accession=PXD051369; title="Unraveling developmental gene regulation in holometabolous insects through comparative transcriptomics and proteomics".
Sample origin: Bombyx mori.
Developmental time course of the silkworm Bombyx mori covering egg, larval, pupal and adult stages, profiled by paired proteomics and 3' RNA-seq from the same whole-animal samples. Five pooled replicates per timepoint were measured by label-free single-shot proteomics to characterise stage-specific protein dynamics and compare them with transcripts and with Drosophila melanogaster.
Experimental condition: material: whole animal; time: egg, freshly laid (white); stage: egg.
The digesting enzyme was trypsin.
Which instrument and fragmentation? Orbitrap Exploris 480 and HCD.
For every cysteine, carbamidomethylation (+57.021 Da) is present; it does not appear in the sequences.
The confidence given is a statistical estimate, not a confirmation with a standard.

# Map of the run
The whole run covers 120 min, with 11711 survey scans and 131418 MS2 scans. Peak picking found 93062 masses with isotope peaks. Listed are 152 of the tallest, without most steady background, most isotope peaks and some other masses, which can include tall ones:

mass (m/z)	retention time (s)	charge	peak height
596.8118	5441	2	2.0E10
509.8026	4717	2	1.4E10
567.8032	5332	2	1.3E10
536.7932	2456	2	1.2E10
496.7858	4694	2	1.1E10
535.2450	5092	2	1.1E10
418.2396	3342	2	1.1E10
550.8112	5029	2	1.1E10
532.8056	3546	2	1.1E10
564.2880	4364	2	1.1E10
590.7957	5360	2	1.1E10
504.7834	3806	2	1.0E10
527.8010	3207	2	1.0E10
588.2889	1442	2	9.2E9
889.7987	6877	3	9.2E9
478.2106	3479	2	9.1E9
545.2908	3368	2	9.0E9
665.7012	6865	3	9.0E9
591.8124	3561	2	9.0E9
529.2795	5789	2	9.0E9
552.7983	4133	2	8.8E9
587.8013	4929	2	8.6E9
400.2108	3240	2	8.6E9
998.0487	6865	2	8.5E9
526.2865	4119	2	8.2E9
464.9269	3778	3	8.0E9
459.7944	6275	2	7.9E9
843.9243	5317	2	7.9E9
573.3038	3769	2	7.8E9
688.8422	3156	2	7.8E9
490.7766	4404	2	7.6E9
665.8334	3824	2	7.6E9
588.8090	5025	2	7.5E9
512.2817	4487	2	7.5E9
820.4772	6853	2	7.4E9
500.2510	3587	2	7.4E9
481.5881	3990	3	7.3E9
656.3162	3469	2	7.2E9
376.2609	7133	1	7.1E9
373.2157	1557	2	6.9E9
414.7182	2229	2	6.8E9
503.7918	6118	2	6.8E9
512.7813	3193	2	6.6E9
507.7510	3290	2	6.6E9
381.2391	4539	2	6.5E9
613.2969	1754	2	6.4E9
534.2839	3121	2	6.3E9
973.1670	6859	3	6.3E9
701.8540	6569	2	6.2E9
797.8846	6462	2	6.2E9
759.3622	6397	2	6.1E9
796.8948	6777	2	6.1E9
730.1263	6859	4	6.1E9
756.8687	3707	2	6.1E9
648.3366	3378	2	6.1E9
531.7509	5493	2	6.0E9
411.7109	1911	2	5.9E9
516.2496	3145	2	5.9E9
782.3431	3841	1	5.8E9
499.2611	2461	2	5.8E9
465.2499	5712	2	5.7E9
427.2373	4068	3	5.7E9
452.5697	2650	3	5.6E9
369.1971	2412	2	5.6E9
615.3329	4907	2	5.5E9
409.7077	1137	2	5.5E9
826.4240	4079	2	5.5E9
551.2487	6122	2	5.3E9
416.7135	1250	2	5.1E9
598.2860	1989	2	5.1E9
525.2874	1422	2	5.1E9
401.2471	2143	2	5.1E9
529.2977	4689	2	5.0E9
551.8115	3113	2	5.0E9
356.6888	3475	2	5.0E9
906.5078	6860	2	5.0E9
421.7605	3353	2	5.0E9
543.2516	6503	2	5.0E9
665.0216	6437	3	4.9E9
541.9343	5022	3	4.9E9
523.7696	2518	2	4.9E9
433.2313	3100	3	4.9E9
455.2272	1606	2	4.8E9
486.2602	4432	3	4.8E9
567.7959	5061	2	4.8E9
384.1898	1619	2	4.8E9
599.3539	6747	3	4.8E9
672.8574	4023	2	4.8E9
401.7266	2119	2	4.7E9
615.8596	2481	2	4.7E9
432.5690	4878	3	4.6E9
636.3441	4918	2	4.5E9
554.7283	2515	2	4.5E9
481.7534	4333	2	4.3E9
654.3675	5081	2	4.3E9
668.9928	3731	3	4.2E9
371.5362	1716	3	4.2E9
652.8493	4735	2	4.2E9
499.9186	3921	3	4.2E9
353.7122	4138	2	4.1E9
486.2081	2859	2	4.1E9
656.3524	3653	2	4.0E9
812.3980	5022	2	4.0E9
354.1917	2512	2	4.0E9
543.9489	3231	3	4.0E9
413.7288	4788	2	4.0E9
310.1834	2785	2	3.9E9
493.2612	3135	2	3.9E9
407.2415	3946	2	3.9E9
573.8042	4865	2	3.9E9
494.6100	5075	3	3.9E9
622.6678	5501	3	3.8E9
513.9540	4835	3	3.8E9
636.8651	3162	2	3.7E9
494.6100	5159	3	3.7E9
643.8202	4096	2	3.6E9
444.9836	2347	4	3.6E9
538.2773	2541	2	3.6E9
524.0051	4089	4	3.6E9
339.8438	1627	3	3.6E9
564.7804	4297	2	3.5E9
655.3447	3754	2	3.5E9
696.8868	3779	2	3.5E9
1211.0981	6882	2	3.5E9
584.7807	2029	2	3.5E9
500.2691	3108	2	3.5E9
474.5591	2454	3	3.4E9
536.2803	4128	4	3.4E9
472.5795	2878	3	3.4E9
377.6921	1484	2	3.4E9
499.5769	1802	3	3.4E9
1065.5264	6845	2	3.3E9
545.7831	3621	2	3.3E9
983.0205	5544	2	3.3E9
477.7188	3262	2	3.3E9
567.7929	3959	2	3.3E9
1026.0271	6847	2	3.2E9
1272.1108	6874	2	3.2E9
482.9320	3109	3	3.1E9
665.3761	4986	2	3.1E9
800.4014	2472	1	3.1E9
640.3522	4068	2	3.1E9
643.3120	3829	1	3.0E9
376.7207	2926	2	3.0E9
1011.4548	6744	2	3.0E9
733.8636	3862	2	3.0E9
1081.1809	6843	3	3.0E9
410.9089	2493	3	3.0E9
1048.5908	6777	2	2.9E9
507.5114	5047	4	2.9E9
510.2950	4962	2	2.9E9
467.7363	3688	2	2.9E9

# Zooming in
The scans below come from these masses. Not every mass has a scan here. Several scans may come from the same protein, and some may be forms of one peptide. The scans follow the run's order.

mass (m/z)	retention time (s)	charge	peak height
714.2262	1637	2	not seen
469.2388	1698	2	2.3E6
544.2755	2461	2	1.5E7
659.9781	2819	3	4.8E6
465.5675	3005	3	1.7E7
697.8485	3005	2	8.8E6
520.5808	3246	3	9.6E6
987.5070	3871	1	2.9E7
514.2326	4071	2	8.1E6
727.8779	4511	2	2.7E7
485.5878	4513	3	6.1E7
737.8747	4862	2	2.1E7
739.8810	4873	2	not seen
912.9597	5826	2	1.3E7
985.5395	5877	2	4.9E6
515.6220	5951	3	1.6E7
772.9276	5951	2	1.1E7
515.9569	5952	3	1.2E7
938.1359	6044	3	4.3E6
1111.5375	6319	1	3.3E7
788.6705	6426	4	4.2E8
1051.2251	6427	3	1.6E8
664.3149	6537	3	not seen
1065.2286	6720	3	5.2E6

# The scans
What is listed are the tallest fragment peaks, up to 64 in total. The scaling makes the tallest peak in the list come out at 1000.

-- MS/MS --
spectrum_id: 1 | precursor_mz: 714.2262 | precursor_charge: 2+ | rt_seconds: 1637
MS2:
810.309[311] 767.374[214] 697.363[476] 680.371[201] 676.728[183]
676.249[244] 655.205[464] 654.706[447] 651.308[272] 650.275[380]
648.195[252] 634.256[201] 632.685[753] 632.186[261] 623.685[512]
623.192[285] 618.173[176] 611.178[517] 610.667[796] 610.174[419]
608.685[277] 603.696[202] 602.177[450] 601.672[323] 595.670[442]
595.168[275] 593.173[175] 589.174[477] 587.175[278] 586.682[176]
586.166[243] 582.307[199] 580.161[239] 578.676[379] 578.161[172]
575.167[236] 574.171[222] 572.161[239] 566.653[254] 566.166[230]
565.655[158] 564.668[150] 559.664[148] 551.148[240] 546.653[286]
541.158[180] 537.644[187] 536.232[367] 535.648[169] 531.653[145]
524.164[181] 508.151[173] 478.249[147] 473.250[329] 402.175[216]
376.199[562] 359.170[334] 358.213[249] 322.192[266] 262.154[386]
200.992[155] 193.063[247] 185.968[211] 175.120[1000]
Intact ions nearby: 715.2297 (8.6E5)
Likeliest peptide: no confident match

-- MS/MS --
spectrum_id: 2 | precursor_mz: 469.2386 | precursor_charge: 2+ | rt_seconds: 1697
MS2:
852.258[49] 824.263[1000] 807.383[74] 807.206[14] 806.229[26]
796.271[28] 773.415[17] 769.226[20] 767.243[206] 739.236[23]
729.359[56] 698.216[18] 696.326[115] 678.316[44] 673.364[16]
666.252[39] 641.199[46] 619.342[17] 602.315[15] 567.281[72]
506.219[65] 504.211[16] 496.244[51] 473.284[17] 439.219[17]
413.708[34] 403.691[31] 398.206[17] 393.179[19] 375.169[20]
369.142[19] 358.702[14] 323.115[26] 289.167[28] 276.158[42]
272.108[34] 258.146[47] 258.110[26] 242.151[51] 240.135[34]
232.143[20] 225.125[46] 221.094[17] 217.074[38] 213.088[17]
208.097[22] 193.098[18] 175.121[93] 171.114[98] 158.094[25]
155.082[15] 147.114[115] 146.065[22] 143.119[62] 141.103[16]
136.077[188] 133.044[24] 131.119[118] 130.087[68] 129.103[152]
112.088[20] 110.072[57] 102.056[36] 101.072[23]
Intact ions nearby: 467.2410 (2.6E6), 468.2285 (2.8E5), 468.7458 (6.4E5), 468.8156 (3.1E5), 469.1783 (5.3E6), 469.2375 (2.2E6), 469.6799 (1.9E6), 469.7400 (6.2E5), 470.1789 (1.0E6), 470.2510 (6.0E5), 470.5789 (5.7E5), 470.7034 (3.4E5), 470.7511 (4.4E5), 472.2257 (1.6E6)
Likeliest peptide: LQEAGYEK - 99%
Protein: C-type lectin domain-containing protein (101736745, A0A8R2AI98)
Fragment ions:
147.114  y1 +K
276.158  y2 +E
439.219  y3 +Y
496.244  y4 +G
567.281  y5 +A
696.326  y6 +E
242.151  b2 +LQ
129.103  y1-H2O
130.087  y1-NH3
258.146  y2-H2O
678.316  y6-H2O
403.691  y7-H2O^2
225.125  b2-NH3
258.110  internal EAG
101.072  imm(Q)
102.056  imm(E)
136.077  imm(Y)

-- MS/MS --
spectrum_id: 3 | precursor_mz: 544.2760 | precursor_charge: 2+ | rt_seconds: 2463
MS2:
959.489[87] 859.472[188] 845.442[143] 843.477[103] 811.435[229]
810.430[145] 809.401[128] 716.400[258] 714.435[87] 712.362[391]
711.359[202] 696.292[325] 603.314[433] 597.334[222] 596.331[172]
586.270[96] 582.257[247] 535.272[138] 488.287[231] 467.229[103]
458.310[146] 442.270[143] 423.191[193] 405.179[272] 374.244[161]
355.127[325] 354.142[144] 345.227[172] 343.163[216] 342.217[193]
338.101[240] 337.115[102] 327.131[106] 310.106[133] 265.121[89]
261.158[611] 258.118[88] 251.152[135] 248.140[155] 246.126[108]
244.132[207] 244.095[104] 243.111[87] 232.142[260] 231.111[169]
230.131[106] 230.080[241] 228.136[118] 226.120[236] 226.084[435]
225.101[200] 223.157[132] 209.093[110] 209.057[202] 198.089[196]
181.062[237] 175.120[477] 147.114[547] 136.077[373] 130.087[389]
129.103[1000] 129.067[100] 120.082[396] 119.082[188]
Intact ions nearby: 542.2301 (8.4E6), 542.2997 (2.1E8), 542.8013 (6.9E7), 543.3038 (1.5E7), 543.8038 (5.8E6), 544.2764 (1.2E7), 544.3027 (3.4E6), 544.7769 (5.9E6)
Likeliest peptide: QNELDNLNK - 99%
Protein: Uncharacterized protein (A0A8R2LV52)
Fragment ions:
147.114  y1 +K
261.158  y2 +N
374.244  y3 +L
488.287  y4 +N
603.314  y5 +D
716.400  y6 +L
845.442  y7 +E
959.489  y8 +N
243.111  b2 +QN
129.103  y1-H2O
130.087  y1-NH3
244.132  y2-NH3
225.101  b2-H2O
226.084  b2-NH3
354.142  b3-H2O
355.127  b3-NH3
467.229  b4-H2O
582.257  b5-H2O
535.272  p-H2O^2
343.163  internal LDN

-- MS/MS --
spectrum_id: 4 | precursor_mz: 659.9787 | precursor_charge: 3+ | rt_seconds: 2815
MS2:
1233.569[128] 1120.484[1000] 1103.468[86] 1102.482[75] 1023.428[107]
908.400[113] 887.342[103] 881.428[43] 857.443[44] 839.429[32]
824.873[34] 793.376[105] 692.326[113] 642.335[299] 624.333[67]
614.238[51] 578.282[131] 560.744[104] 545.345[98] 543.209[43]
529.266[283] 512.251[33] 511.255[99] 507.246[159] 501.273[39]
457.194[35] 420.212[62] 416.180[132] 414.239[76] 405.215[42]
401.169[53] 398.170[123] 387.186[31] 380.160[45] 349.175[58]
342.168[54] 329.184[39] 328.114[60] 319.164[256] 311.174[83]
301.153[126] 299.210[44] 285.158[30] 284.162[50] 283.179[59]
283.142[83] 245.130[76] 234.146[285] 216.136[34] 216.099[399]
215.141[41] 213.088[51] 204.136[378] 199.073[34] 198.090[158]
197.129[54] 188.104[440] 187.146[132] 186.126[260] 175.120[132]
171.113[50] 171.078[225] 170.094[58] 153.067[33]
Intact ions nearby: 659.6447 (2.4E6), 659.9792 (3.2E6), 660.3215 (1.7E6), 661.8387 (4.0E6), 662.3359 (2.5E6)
Likeliest peptide: NTLDDGKIPDDTNASADSK selected as M+1 - 99%
Protein: Uncharacterized protein (A0A8R2LV52)
Fragment ions:
234.146  y2 +SK
349.175  y3 +D
420.212  y4 +A
507.246  y5 +S
578.282  y6 +A
692.326  y7 +N
793.376  y8 +T
908.400  y9 +D
1023.428  y10 +D
1120.484  y11 +P
560.744  y11^2
1233.569  y12 +I
824.873  y16^2
216.099  b2 +NT
329.184  b3 +L
857.443  b8
216.136  y2-H2O
1102.482  y11-H2O
198.090  b2-H2O
199.073  b2-NH3
311.174  b3-H2O
839.429  b8-H2O
188.104  a2
186.126  internal GK
187.146  internal TL-CO
197.129  internal TL-H2O
213.088  internal PD
215.141  internal TL
299.210  internal GKI
301.153  internal DGK
328.114  internal PDD
401.169  internal LDDG
414.239  internal DGKI
416.180  internal DDGK
543.209  internal PDDTN

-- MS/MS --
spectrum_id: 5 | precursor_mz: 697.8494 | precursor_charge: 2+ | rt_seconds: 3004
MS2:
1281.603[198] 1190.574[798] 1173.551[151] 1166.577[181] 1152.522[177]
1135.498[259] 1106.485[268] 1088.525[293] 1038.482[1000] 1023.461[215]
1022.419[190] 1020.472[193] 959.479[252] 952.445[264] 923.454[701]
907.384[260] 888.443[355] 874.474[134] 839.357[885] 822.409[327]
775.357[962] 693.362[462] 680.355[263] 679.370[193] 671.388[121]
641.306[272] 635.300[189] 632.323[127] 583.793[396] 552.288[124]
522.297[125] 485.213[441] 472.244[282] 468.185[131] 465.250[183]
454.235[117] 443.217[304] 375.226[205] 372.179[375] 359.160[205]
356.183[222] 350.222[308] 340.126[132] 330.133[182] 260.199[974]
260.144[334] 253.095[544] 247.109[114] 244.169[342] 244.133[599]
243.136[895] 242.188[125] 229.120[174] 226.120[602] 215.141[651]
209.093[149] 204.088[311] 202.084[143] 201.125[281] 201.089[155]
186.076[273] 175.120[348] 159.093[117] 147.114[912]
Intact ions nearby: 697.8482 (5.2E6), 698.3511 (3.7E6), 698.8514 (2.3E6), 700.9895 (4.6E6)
Likeliest peptide: IDKDTEGNFDLK - 99%
Protein: Uncharacterized protein (A0A8R2LV52)
Fragment ions:
147.114  y1 +K
260.199  y2 +L
375.226  y3 +D
522.297  y4 +F
693.362  y6 +GN
822.409  y7 +E
923.454  y8 +T
1038.482  y9 +D
1166.577  y10 +K
583.793  y10^2
1281.603  y11 +D
641.306  y11^2
229.120  b2 +ID
472.244  b4 +KD
1020.472  b9
1135.498  b10 +D
242.188  y2-H2O
454.235  b4-H2O
201.125  a2
359.160  internal DKD

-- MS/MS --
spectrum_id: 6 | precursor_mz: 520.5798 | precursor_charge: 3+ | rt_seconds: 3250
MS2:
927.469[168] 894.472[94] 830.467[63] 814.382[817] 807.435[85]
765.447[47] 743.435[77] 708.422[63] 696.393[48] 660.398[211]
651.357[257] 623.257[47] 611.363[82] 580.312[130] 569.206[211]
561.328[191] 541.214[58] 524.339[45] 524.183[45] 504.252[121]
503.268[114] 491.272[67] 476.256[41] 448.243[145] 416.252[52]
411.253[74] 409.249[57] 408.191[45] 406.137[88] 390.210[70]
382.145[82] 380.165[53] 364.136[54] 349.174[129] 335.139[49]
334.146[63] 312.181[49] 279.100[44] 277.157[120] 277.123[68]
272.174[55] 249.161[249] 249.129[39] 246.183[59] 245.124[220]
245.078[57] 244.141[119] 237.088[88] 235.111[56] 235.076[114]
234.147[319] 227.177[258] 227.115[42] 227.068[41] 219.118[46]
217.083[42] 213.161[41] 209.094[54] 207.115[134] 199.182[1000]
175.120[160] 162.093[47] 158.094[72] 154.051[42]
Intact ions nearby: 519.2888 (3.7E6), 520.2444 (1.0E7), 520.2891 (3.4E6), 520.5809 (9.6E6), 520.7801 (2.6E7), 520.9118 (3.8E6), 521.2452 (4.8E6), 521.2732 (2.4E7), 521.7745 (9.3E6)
Likeliest peptide: [Gln->pyro-Glu]-QEYDEFGPSIVHR - 90%
Protein: a variant or close relative of Actin, cytoplasmic A4 (A4, P84183)
Fragment ions:
175.120  y1 +R
312.181  y2 +H
411.253  y3 +V
524.339  y4 +I
611.363  y5 +S
708.422  y6 +P
765.447  y7 +G
158.094  y1-NH3
448.243  y8-NH3^2
Likely interfering peptide: FSM[Oxidation]VIVDSK, 2+, precursor 521.27. Ions: y2 234.147, b2 235.111, y3 349.174, b3 382.145, y5 561.328, y6 660.398, y7 807.435, y8 894.472

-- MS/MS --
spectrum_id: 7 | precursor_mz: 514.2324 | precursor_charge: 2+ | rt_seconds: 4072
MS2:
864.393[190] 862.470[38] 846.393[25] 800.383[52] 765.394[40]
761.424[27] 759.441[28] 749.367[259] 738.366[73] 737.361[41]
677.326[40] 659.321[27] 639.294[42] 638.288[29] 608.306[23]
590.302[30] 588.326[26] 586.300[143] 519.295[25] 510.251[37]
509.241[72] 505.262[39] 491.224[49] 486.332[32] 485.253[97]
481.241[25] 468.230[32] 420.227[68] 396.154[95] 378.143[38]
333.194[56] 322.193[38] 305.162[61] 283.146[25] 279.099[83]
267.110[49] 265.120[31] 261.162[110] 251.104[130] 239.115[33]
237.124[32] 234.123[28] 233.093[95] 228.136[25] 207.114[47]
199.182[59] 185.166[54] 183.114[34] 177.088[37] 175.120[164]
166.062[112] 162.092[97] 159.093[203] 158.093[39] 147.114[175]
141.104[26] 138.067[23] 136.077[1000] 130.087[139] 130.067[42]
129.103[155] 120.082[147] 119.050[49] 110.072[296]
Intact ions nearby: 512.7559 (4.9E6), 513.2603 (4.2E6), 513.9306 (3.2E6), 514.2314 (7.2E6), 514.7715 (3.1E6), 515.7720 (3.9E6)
Likeliest peptide: YDYTYFR - 99%
Protein: C-type lectin domain-containing protein (101736745, A0A8R2AI98)
Fragment ions:
175.120  y1 +R
322.193  y2 +F
485.253  y3 +Y
586.300  y4 +T
749.367  y5 +Y
864.393  y6 +D
279.099  b2 +YD
158.093  y1-NH3
305.162  y2-NH3
468.230  y3-NH3
251.104  a2
237.124  internal YT-CO
265.120  internal YT
120.082  imm(F)
136.077  imm(Y)

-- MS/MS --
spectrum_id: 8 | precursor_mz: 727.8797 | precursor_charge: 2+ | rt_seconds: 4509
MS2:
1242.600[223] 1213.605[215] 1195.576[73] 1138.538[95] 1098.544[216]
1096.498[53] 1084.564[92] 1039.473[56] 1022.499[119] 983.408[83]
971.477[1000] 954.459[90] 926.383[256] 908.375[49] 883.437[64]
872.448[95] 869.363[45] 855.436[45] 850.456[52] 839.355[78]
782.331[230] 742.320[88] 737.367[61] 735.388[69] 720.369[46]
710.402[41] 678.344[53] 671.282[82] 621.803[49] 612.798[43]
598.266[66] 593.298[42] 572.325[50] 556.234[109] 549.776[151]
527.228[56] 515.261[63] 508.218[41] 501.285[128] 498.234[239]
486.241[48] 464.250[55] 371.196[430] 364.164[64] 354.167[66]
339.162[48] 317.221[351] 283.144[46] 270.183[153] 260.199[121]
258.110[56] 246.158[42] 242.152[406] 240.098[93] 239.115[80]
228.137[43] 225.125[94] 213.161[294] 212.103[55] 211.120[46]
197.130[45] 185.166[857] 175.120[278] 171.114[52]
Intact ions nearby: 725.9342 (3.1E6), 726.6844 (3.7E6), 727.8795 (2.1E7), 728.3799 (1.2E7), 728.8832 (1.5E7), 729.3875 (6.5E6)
Likeliest peptide: LQEIPANWQEAR - 90%
Protein: C-type lectin domain-containing protein (101736745, A0A8R2AI98)
Fragment ions:
175.120  y1 +R
246.158  y2 +A
971.477  y8
486.241  y8^2
1084.564  y9 +I
1213.605  y10 +E
242.152  b2 +LQ
371.196  b3 +E
225.125  b2-NH3
354.167  b3-NH3
283.144  internal PAN

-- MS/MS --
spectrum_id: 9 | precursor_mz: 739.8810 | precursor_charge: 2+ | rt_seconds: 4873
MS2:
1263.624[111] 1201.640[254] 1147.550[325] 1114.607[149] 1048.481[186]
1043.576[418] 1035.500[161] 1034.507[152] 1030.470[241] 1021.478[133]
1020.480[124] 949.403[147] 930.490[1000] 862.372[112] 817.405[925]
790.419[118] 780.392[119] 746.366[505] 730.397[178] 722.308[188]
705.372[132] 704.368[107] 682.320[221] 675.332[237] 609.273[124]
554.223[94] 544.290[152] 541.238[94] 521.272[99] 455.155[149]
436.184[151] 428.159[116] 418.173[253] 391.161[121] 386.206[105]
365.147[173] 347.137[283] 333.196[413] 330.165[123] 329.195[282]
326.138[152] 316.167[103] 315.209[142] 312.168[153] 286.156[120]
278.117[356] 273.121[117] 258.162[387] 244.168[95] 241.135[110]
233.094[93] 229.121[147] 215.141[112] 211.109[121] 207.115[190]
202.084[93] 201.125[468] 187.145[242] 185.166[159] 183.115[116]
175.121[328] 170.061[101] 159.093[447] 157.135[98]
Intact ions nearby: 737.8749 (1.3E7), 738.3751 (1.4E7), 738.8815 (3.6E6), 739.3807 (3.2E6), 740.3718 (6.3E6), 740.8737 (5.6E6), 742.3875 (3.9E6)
Likeliest peptide: YNSAIIAAMSQPGR - 99%
Protein: Uncharacterized protein (A0A8R2LV52)
Fragment ions:
175.121  y1 +R
329.195  y3 +PG
544.290  y5 +SQ
675.332  y6 +M
746.366  y7 +A
817.405  y8 +A
930.490  y9 +I
1043.576  y10 +I
1114.607  y11 +A
1201.640  y12 +S
278.117  b2 +YN
365.147  b3 +S
436.184  b4 +A
312.168  y3-NH3
347.137  b3-H2O
418.173  b4-H2O
202.084  internal NS
273.121  internal NSA
386.206  internal NSAI

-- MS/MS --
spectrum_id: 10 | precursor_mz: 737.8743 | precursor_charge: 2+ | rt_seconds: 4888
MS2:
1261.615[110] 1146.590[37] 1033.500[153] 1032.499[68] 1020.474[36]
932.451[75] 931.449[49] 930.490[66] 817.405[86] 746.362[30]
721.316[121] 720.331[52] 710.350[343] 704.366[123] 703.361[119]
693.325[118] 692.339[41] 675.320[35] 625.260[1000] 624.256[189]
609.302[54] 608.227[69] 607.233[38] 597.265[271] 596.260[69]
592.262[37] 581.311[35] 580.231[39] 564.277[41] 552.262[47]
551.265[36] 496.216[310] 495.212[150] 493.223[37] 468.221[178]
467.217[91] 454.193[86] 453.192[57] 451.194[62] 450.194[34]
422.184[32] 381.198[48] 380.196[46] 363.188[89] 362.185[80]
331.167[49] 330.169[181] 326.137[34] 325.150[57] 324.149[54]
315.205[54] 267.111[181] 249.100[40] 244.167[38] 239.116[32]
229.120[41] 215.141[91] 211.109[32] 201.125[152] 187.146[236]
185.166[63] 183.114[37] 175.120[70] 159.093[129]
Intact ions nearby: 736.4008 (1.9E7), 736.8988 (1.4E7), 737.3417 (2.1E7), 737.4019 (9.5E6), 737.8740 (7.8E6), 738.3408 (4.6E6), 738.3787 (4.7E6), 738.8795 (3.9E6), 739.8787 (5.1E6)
Likeliest peptide: TLDITNNPLACSR - 99%
Protein: Uncharacterized protein (A0A8R2LV52)
Fragment ions:
175.120  y1 +R
422.184  y3 +CS
493.223  y4 +A
703.361  y6 +PL
817.405  y7 +N
931.449  y8 +N
1032.499  y9 +T
215.141  b2 +TL
330.169  b3 +D
187.146  a2

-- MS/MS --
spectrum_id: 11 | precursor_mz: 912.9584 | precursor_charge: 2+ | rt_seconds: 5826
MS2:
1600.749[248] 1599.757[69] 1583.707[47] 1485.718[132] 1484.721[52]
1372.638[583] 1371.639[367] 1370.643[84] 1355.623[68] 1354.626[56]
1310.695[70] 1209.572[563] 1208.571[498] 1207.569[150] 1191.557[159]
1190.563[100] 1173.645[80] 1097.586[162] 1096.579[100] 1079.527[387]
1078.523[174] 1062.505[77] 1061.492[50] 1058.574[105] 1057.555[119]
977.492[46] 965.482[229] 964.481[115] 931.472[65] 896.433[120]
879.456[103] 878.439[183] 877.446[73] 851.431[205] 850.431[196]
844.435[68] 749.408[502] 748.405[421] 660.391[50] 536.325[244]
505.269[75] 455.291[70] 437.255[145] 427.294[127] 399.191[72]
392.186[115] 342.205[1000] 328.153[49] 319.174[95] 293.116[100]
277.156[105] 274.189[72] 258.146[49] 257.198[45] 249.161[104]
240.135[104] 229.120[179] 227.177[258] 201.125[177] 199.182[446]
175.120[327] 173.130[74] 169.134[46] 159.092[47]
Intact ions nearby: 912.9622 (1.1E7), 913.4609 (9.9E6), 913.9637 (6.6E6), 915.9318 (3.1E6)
Likeliest peptide: LLDLYENSEPDVYVR - 99%
Protein: Uncharacterized protein (A0A8R2LV52)
Fragment ions:
175.120  y1 +R
274.189  y2 +V
437.255  y3 +Y
536.325  y4 +V
748.405  y6 +PD
877.446  y7 +E
964.481  y8 +S
1078.523  y9 +N
1207.569  y10 +E
1370.643  y11 +Y
227.177  b2 +LL
342.205  b3 +D
455.291  b4 +L
1061.492  y9-NH3
1371.639  b12-NH3
199.182  a2
427.294  a4
392.186  internal DLY
505.269  internal LDLY
1372.638  b12-NH3 isotope

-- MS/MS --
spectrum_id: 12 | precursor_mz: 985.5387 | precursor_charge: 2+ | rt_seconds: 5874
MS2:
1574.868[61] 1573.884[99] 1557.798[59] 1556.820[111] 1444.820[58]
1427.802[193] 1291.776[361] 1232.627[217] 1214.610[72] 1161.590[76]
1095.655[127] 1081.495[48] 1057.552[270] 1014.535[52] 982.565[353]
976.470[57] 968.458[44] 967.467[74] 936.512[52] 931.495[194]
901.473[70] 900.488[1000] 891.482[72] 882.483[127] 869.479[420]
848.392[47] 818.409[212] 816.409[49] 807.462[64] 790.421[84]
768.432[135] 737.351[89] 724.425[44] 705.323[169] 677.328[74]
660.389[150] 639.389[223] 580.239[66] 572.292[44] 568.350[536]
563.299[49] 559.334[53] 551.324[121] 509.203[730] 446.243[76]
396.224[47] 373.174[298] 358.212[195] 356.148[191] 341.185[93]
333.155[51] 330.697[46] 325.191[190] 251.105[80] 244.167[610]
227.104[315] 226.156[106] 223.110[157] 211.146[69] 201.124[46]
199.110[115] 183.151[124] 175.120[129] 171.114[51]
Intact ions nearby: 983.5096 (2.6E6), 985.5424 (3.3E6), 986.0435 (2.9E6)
Likeliest peptide: VAPEEH[Oxidation]PVLLTEAPLNPK - 90%
Protein: Actin, cytoplasmic A4 (A4, P84183) (or a close relative)
Fragment ions:
244.167  y2 +PK
358.212  y3 +N
568.350  y5 +PL
639.389  y6 +A
768.432  y7 +E
869.479  y8 +T
982.565  y9 +L
1095.655  y10 +L
1291.776  y12 +PV
1444.820  y13 +H[Oxidation]
1573.884  y14 +E
900.488  y16^2 +PE
171.114  b2 +VA
226.156  y2-H2O
341.185  y3-NH3
551.324  y5-NH3
1427.802  y13-NH3
891.482  y16-H2O^2
183.151  internal PL-CO
199.110  internal PE-CO
211.146  internal PL
227.104  internal PE
325.191  internal PLN
356.148  internal PEE
509.203  internal PEEH[Oxidation]
705.323  internal PEEH[Oxidation]PV

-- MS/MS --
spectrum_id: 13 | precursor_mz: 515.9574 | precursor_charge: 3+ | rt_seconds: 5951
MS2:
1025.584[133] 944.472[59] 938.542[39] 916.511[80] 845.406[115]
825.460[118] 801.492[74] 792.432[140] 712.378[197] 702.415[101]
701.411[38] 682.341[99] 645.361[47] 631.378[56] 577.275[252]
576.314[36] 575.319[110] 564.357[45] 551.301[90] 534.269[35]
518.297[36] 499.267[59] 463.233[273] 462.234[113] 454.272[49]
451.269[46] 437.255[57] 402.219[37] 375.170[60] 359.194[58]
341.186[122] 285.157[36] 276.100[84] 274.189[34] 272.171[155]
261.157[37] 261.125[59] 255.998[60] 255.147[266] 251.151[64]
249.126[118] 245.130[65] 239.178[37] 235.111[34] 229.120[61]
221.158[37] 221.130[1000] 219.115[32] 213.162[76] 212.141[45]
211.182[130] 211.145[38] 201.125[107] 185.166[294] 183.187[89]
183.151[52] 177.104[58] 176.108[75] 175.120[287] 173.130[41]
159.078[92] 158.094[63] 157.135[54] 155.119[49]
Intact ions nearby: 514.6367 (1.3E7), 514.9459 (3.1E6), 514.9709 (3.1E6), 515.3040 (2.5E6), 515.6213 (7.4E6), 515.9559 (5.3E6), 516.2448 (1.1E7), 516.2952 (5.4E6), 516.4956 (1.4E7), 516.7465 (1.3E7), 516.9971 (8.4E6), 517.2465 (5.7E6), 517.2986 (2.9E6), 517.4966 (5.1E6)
Likeliest peptide: TFSALSIIHLSNNK selected as M+1 - 99%
Protein: Uncharacterized protein (A0A8R2LV52)
Fragment ions:
261.157  y2 +NK
462.234  y4 +SN
575.319  y5 +L
712.378  y6 +H
825.460  y7 +I
938.542  y8 +I
1025.584  y9 +S
249.126  b2 +TF
221.130  a2
359.194  internal SALS
451.269  internal SIIH

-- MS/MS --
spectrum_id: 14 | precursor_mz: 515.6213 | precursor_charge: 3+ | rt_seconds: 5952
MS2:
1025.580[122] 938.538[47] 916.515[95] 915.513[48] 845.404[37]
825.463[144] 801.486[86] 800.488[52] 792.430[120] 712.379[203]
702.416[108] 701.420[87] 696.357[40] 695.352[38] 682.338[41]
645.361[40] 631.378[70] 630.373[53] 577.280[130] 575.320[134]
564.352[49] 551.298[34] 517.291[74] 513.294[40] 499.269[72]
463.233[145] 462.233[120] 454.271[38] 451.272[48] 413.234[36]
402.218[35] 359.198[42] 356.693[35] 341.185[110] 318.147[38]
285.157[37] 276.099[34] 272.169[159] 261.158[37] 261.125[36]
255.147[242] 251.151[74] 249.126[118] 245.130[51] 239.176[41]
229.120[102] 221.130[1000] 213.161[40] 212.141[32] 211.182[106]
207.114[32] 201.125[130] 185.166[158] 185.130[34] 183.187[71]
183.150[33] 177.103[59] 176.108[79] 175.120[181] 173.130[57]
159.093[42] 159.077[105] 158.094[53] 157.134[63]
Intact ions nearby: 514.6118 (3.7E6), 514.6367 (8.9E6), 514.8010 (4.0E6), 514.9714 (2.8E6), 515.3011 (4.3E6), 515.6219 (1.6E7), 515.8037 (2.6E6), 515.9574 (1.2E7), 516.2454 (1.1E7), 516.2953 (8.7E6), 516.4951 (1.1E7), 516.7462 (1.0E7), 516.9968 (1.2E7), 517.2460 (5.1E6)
Likeliest peptide: TFSALSIIHLSNNK - 99%
Protein: Uncharacterized protein (A0A8R2LV52)
Fragment ions:
261.158  y2 +NK
462.233  y4 +SN
575.320  y5 +L
712.379  y6 +H
356.693  y6^2
825.463  y7 +I
413.234  y7^2
1025.580  y9 +SI
513.294  y9^2
249.126  b2 +TF
695.352  y6-NH3
318.147  b3-H2O
221.130  a2
359.198  internal SALS
451.272  internal SIIH
Likely interfering peptide: IDVALWGVR, 2+, precursor 514.80. Ions: y1 175.120, b2 229.120, y4 517.291, y5 630.373, y7 800.488, y8 915.513

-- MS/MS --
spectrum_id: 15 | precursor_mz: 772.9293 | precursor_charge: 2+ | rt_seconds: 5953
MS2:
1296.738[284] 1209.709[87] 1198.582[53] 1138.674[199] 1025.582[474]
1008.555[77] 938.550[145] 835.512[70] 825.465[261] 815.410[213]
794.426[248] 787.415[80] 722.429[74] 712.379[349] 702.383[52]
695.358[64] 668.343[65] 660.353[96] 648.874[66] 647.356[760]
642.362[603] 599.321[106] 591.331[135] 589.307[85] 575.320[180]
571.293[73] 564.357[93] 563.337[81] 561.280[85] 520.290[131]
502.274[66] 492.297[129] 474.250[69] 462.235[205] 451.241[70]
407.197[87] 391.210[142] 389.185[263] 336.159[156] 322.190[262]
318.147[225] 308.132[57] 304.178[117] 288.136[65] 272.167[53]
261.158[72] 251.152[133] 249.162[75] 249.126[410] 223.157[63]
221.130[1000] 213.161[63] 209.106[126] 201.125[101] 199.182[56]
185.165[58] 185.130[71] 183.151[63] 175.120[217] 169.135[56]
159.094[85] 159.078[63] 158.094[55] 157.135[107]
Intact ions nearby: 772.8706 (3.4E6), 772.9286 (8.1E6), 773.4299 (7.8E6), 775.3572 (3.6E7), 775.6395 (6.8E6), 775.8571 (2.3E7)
Same neutral mass as scan 14, at another charge and at about the same time. Shared peaks include that scan's b2, y2, y4, y5, y6, y7 and y9.
Likeliest peptide: TFSALSIIHLSNNK - 99%
Protein: Uncharacterized protein (A0A8R2LV52)
Fragment ions:
261.158  y2 +NK
462.235  y4 +SN
575.320  y5 +L
712.379  y6 +H
825.465  y7 +I
938.550  y8 +I
1025.582  y9 +S
1138.674  y10 +L
1209.709  y11 +A
1296.738  y12 +S
648.874  y12^2
249.126  b2 +TF
336.159  b3 +S
407.197  b4 +A
695.358  y6-NH3
1008.555  y9-NH3
318.147  b3-H2O
389.185  b4-H2O
502.274  b5-H2O
589.307  b6-H2O
702.383  b7-H2O
221.130  a2
157.135  internal AL-CO
159.078  internal SA
185.130  internal AL
201.125  internal LS
223.157  internal IH-CO
251.152  internal IH

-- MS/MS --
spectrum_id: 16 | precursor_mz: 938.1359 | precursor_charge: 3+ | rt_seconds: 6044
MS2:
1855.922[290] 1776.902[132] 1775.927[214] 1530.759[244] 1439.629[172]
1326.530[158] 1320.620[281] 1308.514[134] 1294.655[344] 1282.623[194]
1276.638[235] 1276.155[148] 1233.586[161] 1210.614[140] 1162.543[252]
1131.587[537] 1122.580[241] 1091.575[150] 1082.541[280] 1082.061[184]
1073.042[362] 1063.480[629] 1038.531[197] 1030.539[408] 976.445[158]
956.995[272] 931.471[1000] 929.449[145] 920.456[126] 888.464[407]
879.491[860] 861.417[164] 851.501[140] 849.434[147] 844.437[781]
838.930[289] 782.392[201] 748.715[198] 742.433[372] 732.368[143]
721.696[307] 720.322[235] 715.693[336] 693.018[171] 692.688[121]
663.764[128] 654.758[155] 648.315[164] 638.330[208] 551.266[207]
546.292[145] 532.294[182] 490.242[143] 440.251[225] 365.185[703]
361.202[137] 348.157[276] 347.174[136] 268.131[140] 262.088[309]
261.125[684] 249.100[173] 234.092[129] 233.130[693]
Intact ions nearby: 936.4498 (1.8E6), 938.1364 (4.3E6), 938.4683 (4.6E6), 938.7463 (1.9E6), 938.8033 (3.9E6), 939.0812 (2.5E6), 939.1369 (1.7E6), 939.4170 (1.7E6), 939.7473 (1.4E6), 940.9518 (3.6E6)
Likeliest peptide: TCGTTVISHPVEPLSAVSDEEIWER - 90%
Protein: Uncharacterized protein (A0A8R2LV52)
Fragment ions:
490.242  y3 +WER
732.368  y5 +EI
861.417  y6 +E
976.445  y7 +D
1063.480  y8 +S
1162.543  y9 +V
1233.586  y10 +A
1320.620  y11 +S
1530.759  y13 +PL
1855.922  y16 +PVE
1276.155  y23^2
262.088  b2 +TC
1282.623  b12
234.092  a2

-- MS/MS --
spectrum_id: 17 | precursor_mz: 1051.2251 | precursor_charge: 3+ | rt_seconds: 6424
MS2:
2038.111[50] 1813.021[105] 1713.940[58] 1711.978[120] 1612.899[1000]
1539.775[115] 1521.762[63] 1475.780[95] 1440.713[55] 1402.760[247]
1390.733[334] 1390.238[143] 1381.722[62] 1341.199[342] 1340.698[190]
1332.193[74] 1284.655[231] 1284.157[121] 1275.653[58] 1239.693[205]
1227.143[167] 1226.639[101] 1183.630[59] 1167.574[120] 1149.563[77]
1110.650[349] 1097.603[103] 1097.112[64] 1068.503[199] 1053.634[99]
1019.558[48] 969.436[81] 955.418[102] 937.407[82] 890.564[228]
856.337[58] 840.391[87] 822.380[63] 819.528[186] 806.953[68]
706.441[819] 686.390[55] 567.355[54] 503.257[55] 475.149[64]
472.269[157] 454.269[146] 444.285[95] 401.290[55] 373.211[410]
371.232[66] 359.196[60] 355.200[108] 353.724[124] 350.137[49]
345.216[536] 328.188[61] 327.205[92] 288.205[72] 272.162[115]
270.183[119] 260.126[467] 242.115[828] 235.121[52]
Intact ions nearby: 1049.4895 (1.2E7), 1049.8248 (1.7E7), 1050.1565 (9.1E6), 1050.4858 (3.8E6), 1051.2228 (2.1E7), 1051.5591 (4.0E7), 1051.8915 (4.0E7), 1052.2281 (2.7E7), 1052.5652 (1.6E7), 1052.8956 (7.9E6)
Likeliest peptide: TTGIVLDSGDGVSHTVPIYEGYALPHAILR - 99%
Protein: Actin, cytoplasmic A4 (A4, P84183) (or a close relative)
Fragment ions:
288.205  y2 +LR
401.290  y3 +I
706.441  y6 +PHA
353.724  y6^2
819.528  y7 +L
890.564  y8 +A
1053.634  y9 +Y
1110.650  y10 +G
1239.693  y11 +E
1402.760  y12 +Y
1612.899  y14 +PI
806.953  y14^2
1711.978  y15 +V
1813.021  y16 +T
1097.112  y20^2
1226.639  y23^2 +SGD
1284.157  y24^2 +D
1340.698  y25^2 +L
1390.238  y26^2 +V
260.126  b3 +TTG
373.211  b4 +I
1440.713  b15
1539.775  b16 +V
1275.653  y24-NH3^2
1332.193  y25-NH3^2
1381.722  y26-NH3^2
242.115  b3-H2O
355.200  b4-H2O
454.269  b5-H2O
567.355  b6-H2O
1521.762  b16-H2O
345.216  a4
235.121  internal PH
270.183  internal GIV
272.162  internal TGI
328.188  internal VLD
350.137  internal YEG
371.232  internal TGIV
503.257  internal PIYE
1227.143  y23^2 isotope
1284.655  y24^2 isotope
1341.199  y25^2 isotope
1390.733  y26^2 isotope

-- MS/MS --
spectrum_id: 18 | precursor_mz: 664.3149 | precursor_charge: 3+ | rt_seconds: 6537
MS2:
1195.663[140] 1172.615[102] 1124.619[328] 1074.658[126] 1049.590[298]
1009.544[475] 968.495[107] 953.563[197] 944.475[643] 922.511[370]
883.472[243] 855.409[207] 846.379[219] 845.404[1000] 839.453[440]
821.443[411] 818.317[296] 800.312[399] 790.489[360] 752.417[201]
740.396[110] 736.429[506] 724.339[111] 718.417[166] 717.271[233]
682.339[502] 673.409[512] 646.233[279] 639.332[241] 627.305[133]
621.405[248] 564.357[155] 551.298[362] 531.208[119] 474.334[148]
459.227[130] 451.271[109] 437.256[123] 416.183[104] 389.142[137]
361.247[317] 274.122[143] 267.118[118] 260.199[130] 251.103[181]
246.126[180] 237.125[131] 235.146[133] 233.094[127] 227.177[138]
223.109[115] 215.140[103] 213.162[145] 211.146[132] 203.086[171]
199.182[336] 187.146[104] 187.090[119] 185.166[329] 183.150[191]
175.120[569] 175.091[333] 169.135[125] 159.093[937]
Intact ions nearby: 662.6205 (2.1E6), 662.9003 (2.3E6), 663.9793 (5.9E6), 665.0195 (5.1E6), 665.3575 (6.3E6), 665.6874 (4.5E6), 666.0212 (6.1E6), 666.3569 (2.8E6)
Likeliest peptide: DGKDDDATYSWDFLTIK selected as M+1 - 99%
Protein: Uncharacterized protein (A0A8R2LV52)
Fragment ions:
260.199  y2 +IK
361.247  y3 +T
474.334  y4 +L
621.405  y5 +F
736.429  y6 +D
922.511  y7 +W
1009.544  y8 +S
1172.615  y9 +Y
845.404  y14^2
416.183  b4
531.208  b5 +D
646.233  b6 +D
717.271  b7 +A
818.317  b8 +T
718.417  y6-H2O
800.312  b8-H2O
159.093  imm(W)

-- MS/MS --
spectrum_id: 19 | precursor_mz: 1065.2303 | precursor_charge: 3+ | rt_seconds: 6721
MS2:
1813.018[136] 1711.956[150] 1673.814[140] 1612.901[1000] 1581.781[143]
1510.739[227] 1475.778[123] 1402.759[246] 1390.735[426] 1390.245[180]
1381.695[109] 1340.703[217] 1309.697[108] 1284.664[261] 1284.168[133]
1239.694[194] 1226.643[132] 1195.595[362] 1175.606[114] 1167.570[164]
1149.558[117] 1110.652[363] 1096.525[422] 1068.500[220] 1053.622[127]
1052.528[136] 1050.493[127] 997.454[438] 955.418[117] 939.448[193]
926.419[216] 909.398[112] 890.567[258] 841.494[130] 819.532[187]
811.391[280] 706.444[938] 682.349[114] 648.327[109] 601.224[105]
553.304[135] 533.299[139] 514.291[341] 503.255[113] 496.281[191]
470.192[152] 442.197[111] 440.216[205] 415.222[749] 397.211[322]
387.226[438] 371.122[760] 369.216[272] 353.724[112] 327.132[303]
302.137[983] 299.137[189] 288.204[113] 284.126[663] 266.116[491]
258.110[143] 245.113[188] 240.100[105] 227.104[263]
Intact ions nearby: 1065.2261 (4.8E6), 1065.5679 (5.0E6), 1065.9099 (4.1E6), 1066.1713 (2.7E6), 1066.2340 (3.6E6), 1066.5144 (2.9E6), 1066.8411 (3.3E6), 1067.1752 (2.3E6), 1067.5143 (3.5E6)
Compared with scan 17, the neutral mass is about 42.02 Da heavier. Recurring here: scan 17's y12, y14, y15, y16, y23^2, y24^2, y25^2 and y26^2. Moved by the same mass: scan 17's b3 to 302.137, b4 to 415.222, b16 to 1581.781.
Likeliest peptide: [Acetyl]-TTGIVLDSGDGVSHTVPIYEGYALPHAILR - 85%
Protein: Actin, cytoplasmic A4 (A4, P84183) (or a close relative)
Fragment ions:
288.204  y2 +LR
706.444  y6
353.724  y6^2
819.532  y7 +L
890.567  y8 +A
1053.622  y9 +Y
1110.652  y10 +G
1239.694  y11 +E
1402.759  y12 +Y
1612.901  y14 +PI
1711.956  y15 +V
1813.018  y16 +T
1226.643  y23^2
1284.168  y24^2 +D
1340.703  y25^2 +L
1390.245  y26^2 +V
245.113  b2 +[Acetyl]-TT
302.137  b3 +G
415.222  b4 +I
514.291  b5 +V
1581.781  b16
227.104  b2-H2O
284.126  b3-H2O
397.211  b4-H2O
496.281  b5-H2O
387.226  a4
503.255  internal PIYE
1284.664  y24^2 isotope
1390.735  y26^2 isotope

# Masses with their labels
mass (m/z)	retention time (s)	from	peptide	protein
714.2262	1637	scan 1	unassigned	-
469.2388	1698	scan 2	LQEAGYEK	C-type lectin domain-containing protein (A0A8R2AI98)
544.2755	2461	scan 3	QNELDNLNK	Uncharacterized protein (A0A8R2LV52)
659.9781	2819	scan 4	NTLDDGKIPDDTNASADSK selected as M+1	Uncharacterized protein (A0A8R2LV52)
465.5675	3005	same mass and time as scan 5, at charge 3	IDKDTEGNFDLK	Uncharacterized protein (A0A8R2LV52)
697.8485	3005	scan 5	IDKDTEGNFDLK	Uncharacterized protein (A0A8R2LV52)
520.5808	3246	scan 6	[Gln->pyro-Glu]-QEYDEFGPSIVHR	a variant or close relative of A4
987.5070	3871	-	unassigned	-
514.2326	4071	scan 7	YDYTYFR	C-type lectin domain-containing protein (A0A8R2AI98)
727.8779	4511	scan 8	LQEIPANWQEAR	C-type lectin domain-containing protein (A0A8R2AI98)
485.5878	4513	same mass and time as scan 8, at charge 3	LQEIPANWQEAR	C-type lectin domain-containing protein (A0A8R2AI98)
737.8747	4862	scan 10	TLDITNNPLACSR	Uncharacterized protein (A0A8R2LV52)
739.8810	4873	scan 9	YNSAIIAAMSQPGR	Uncharacterized protein (A0A8R2LV52)
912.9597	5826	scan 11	LLDLYENSEPDVYVR	Uncharacterized protein (A0A8R2LV52)
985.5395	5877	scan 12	VAPEEH[Oxidation]PVLLTEAPLNPK	A4 (or a close relative)
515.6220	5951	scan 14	TFSALSIIHLSNNK	Uncharacterized protein (A0A8R2LV52)
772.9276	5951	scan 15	TFSALSIIHLSNNK	Uncharacterized protein (A0A8R2LV52)
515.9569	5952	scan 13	TFSALSIIHLSNNK selected as M+1	Uncharacterized protein (A0A8R2LV52)
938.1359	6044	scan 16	TCGTTVISHPVEPLSAVSDEEIWER	Uncharacterized protein (A0A8R2LV52)
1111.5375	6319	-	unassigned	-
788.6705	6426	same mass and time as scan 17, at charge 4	TTGIVLDSGDGVSHTVPIYEGYALPHAILR	A4 (or a close relative)
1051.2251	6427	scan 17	TTGIVLDSGDGVSHTVPIYEGYALPHAILR	A4 (or a close relative)
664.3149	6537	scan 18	DGKDDDATYSWDFLTIK selected as M+1	Uncharacterized protein (A0A8R2LV52)
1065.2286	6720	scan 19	[Acetyl]-TTGIVLDSGDGVSHTVPIYEGYALPHAILR	A4 (or a close relative)

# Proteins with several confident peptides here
- Scans 2, 7 and 8: 3 peptides of C-type lectin domain-containing protein (101736745, A0A8R2AI98). These scans cover residues 24-30, 38-49 and 254-261 of its 312 residues.
- Scans 3, 4, 5, 9, 10, 11, 13, 14, 15, 16 and 18: 9 peptides of Uncharacterized protein (A0A8R2LV52). These scans cover residues 407-420, 526-534, 537-549, 578-650, 724-738 and 785-798 of its 855 residues.
- Scans 6, 12, 17 and 19: 3 peptides of Actin, cytoplasmic A4 (A4, P84183) or of its close relatives.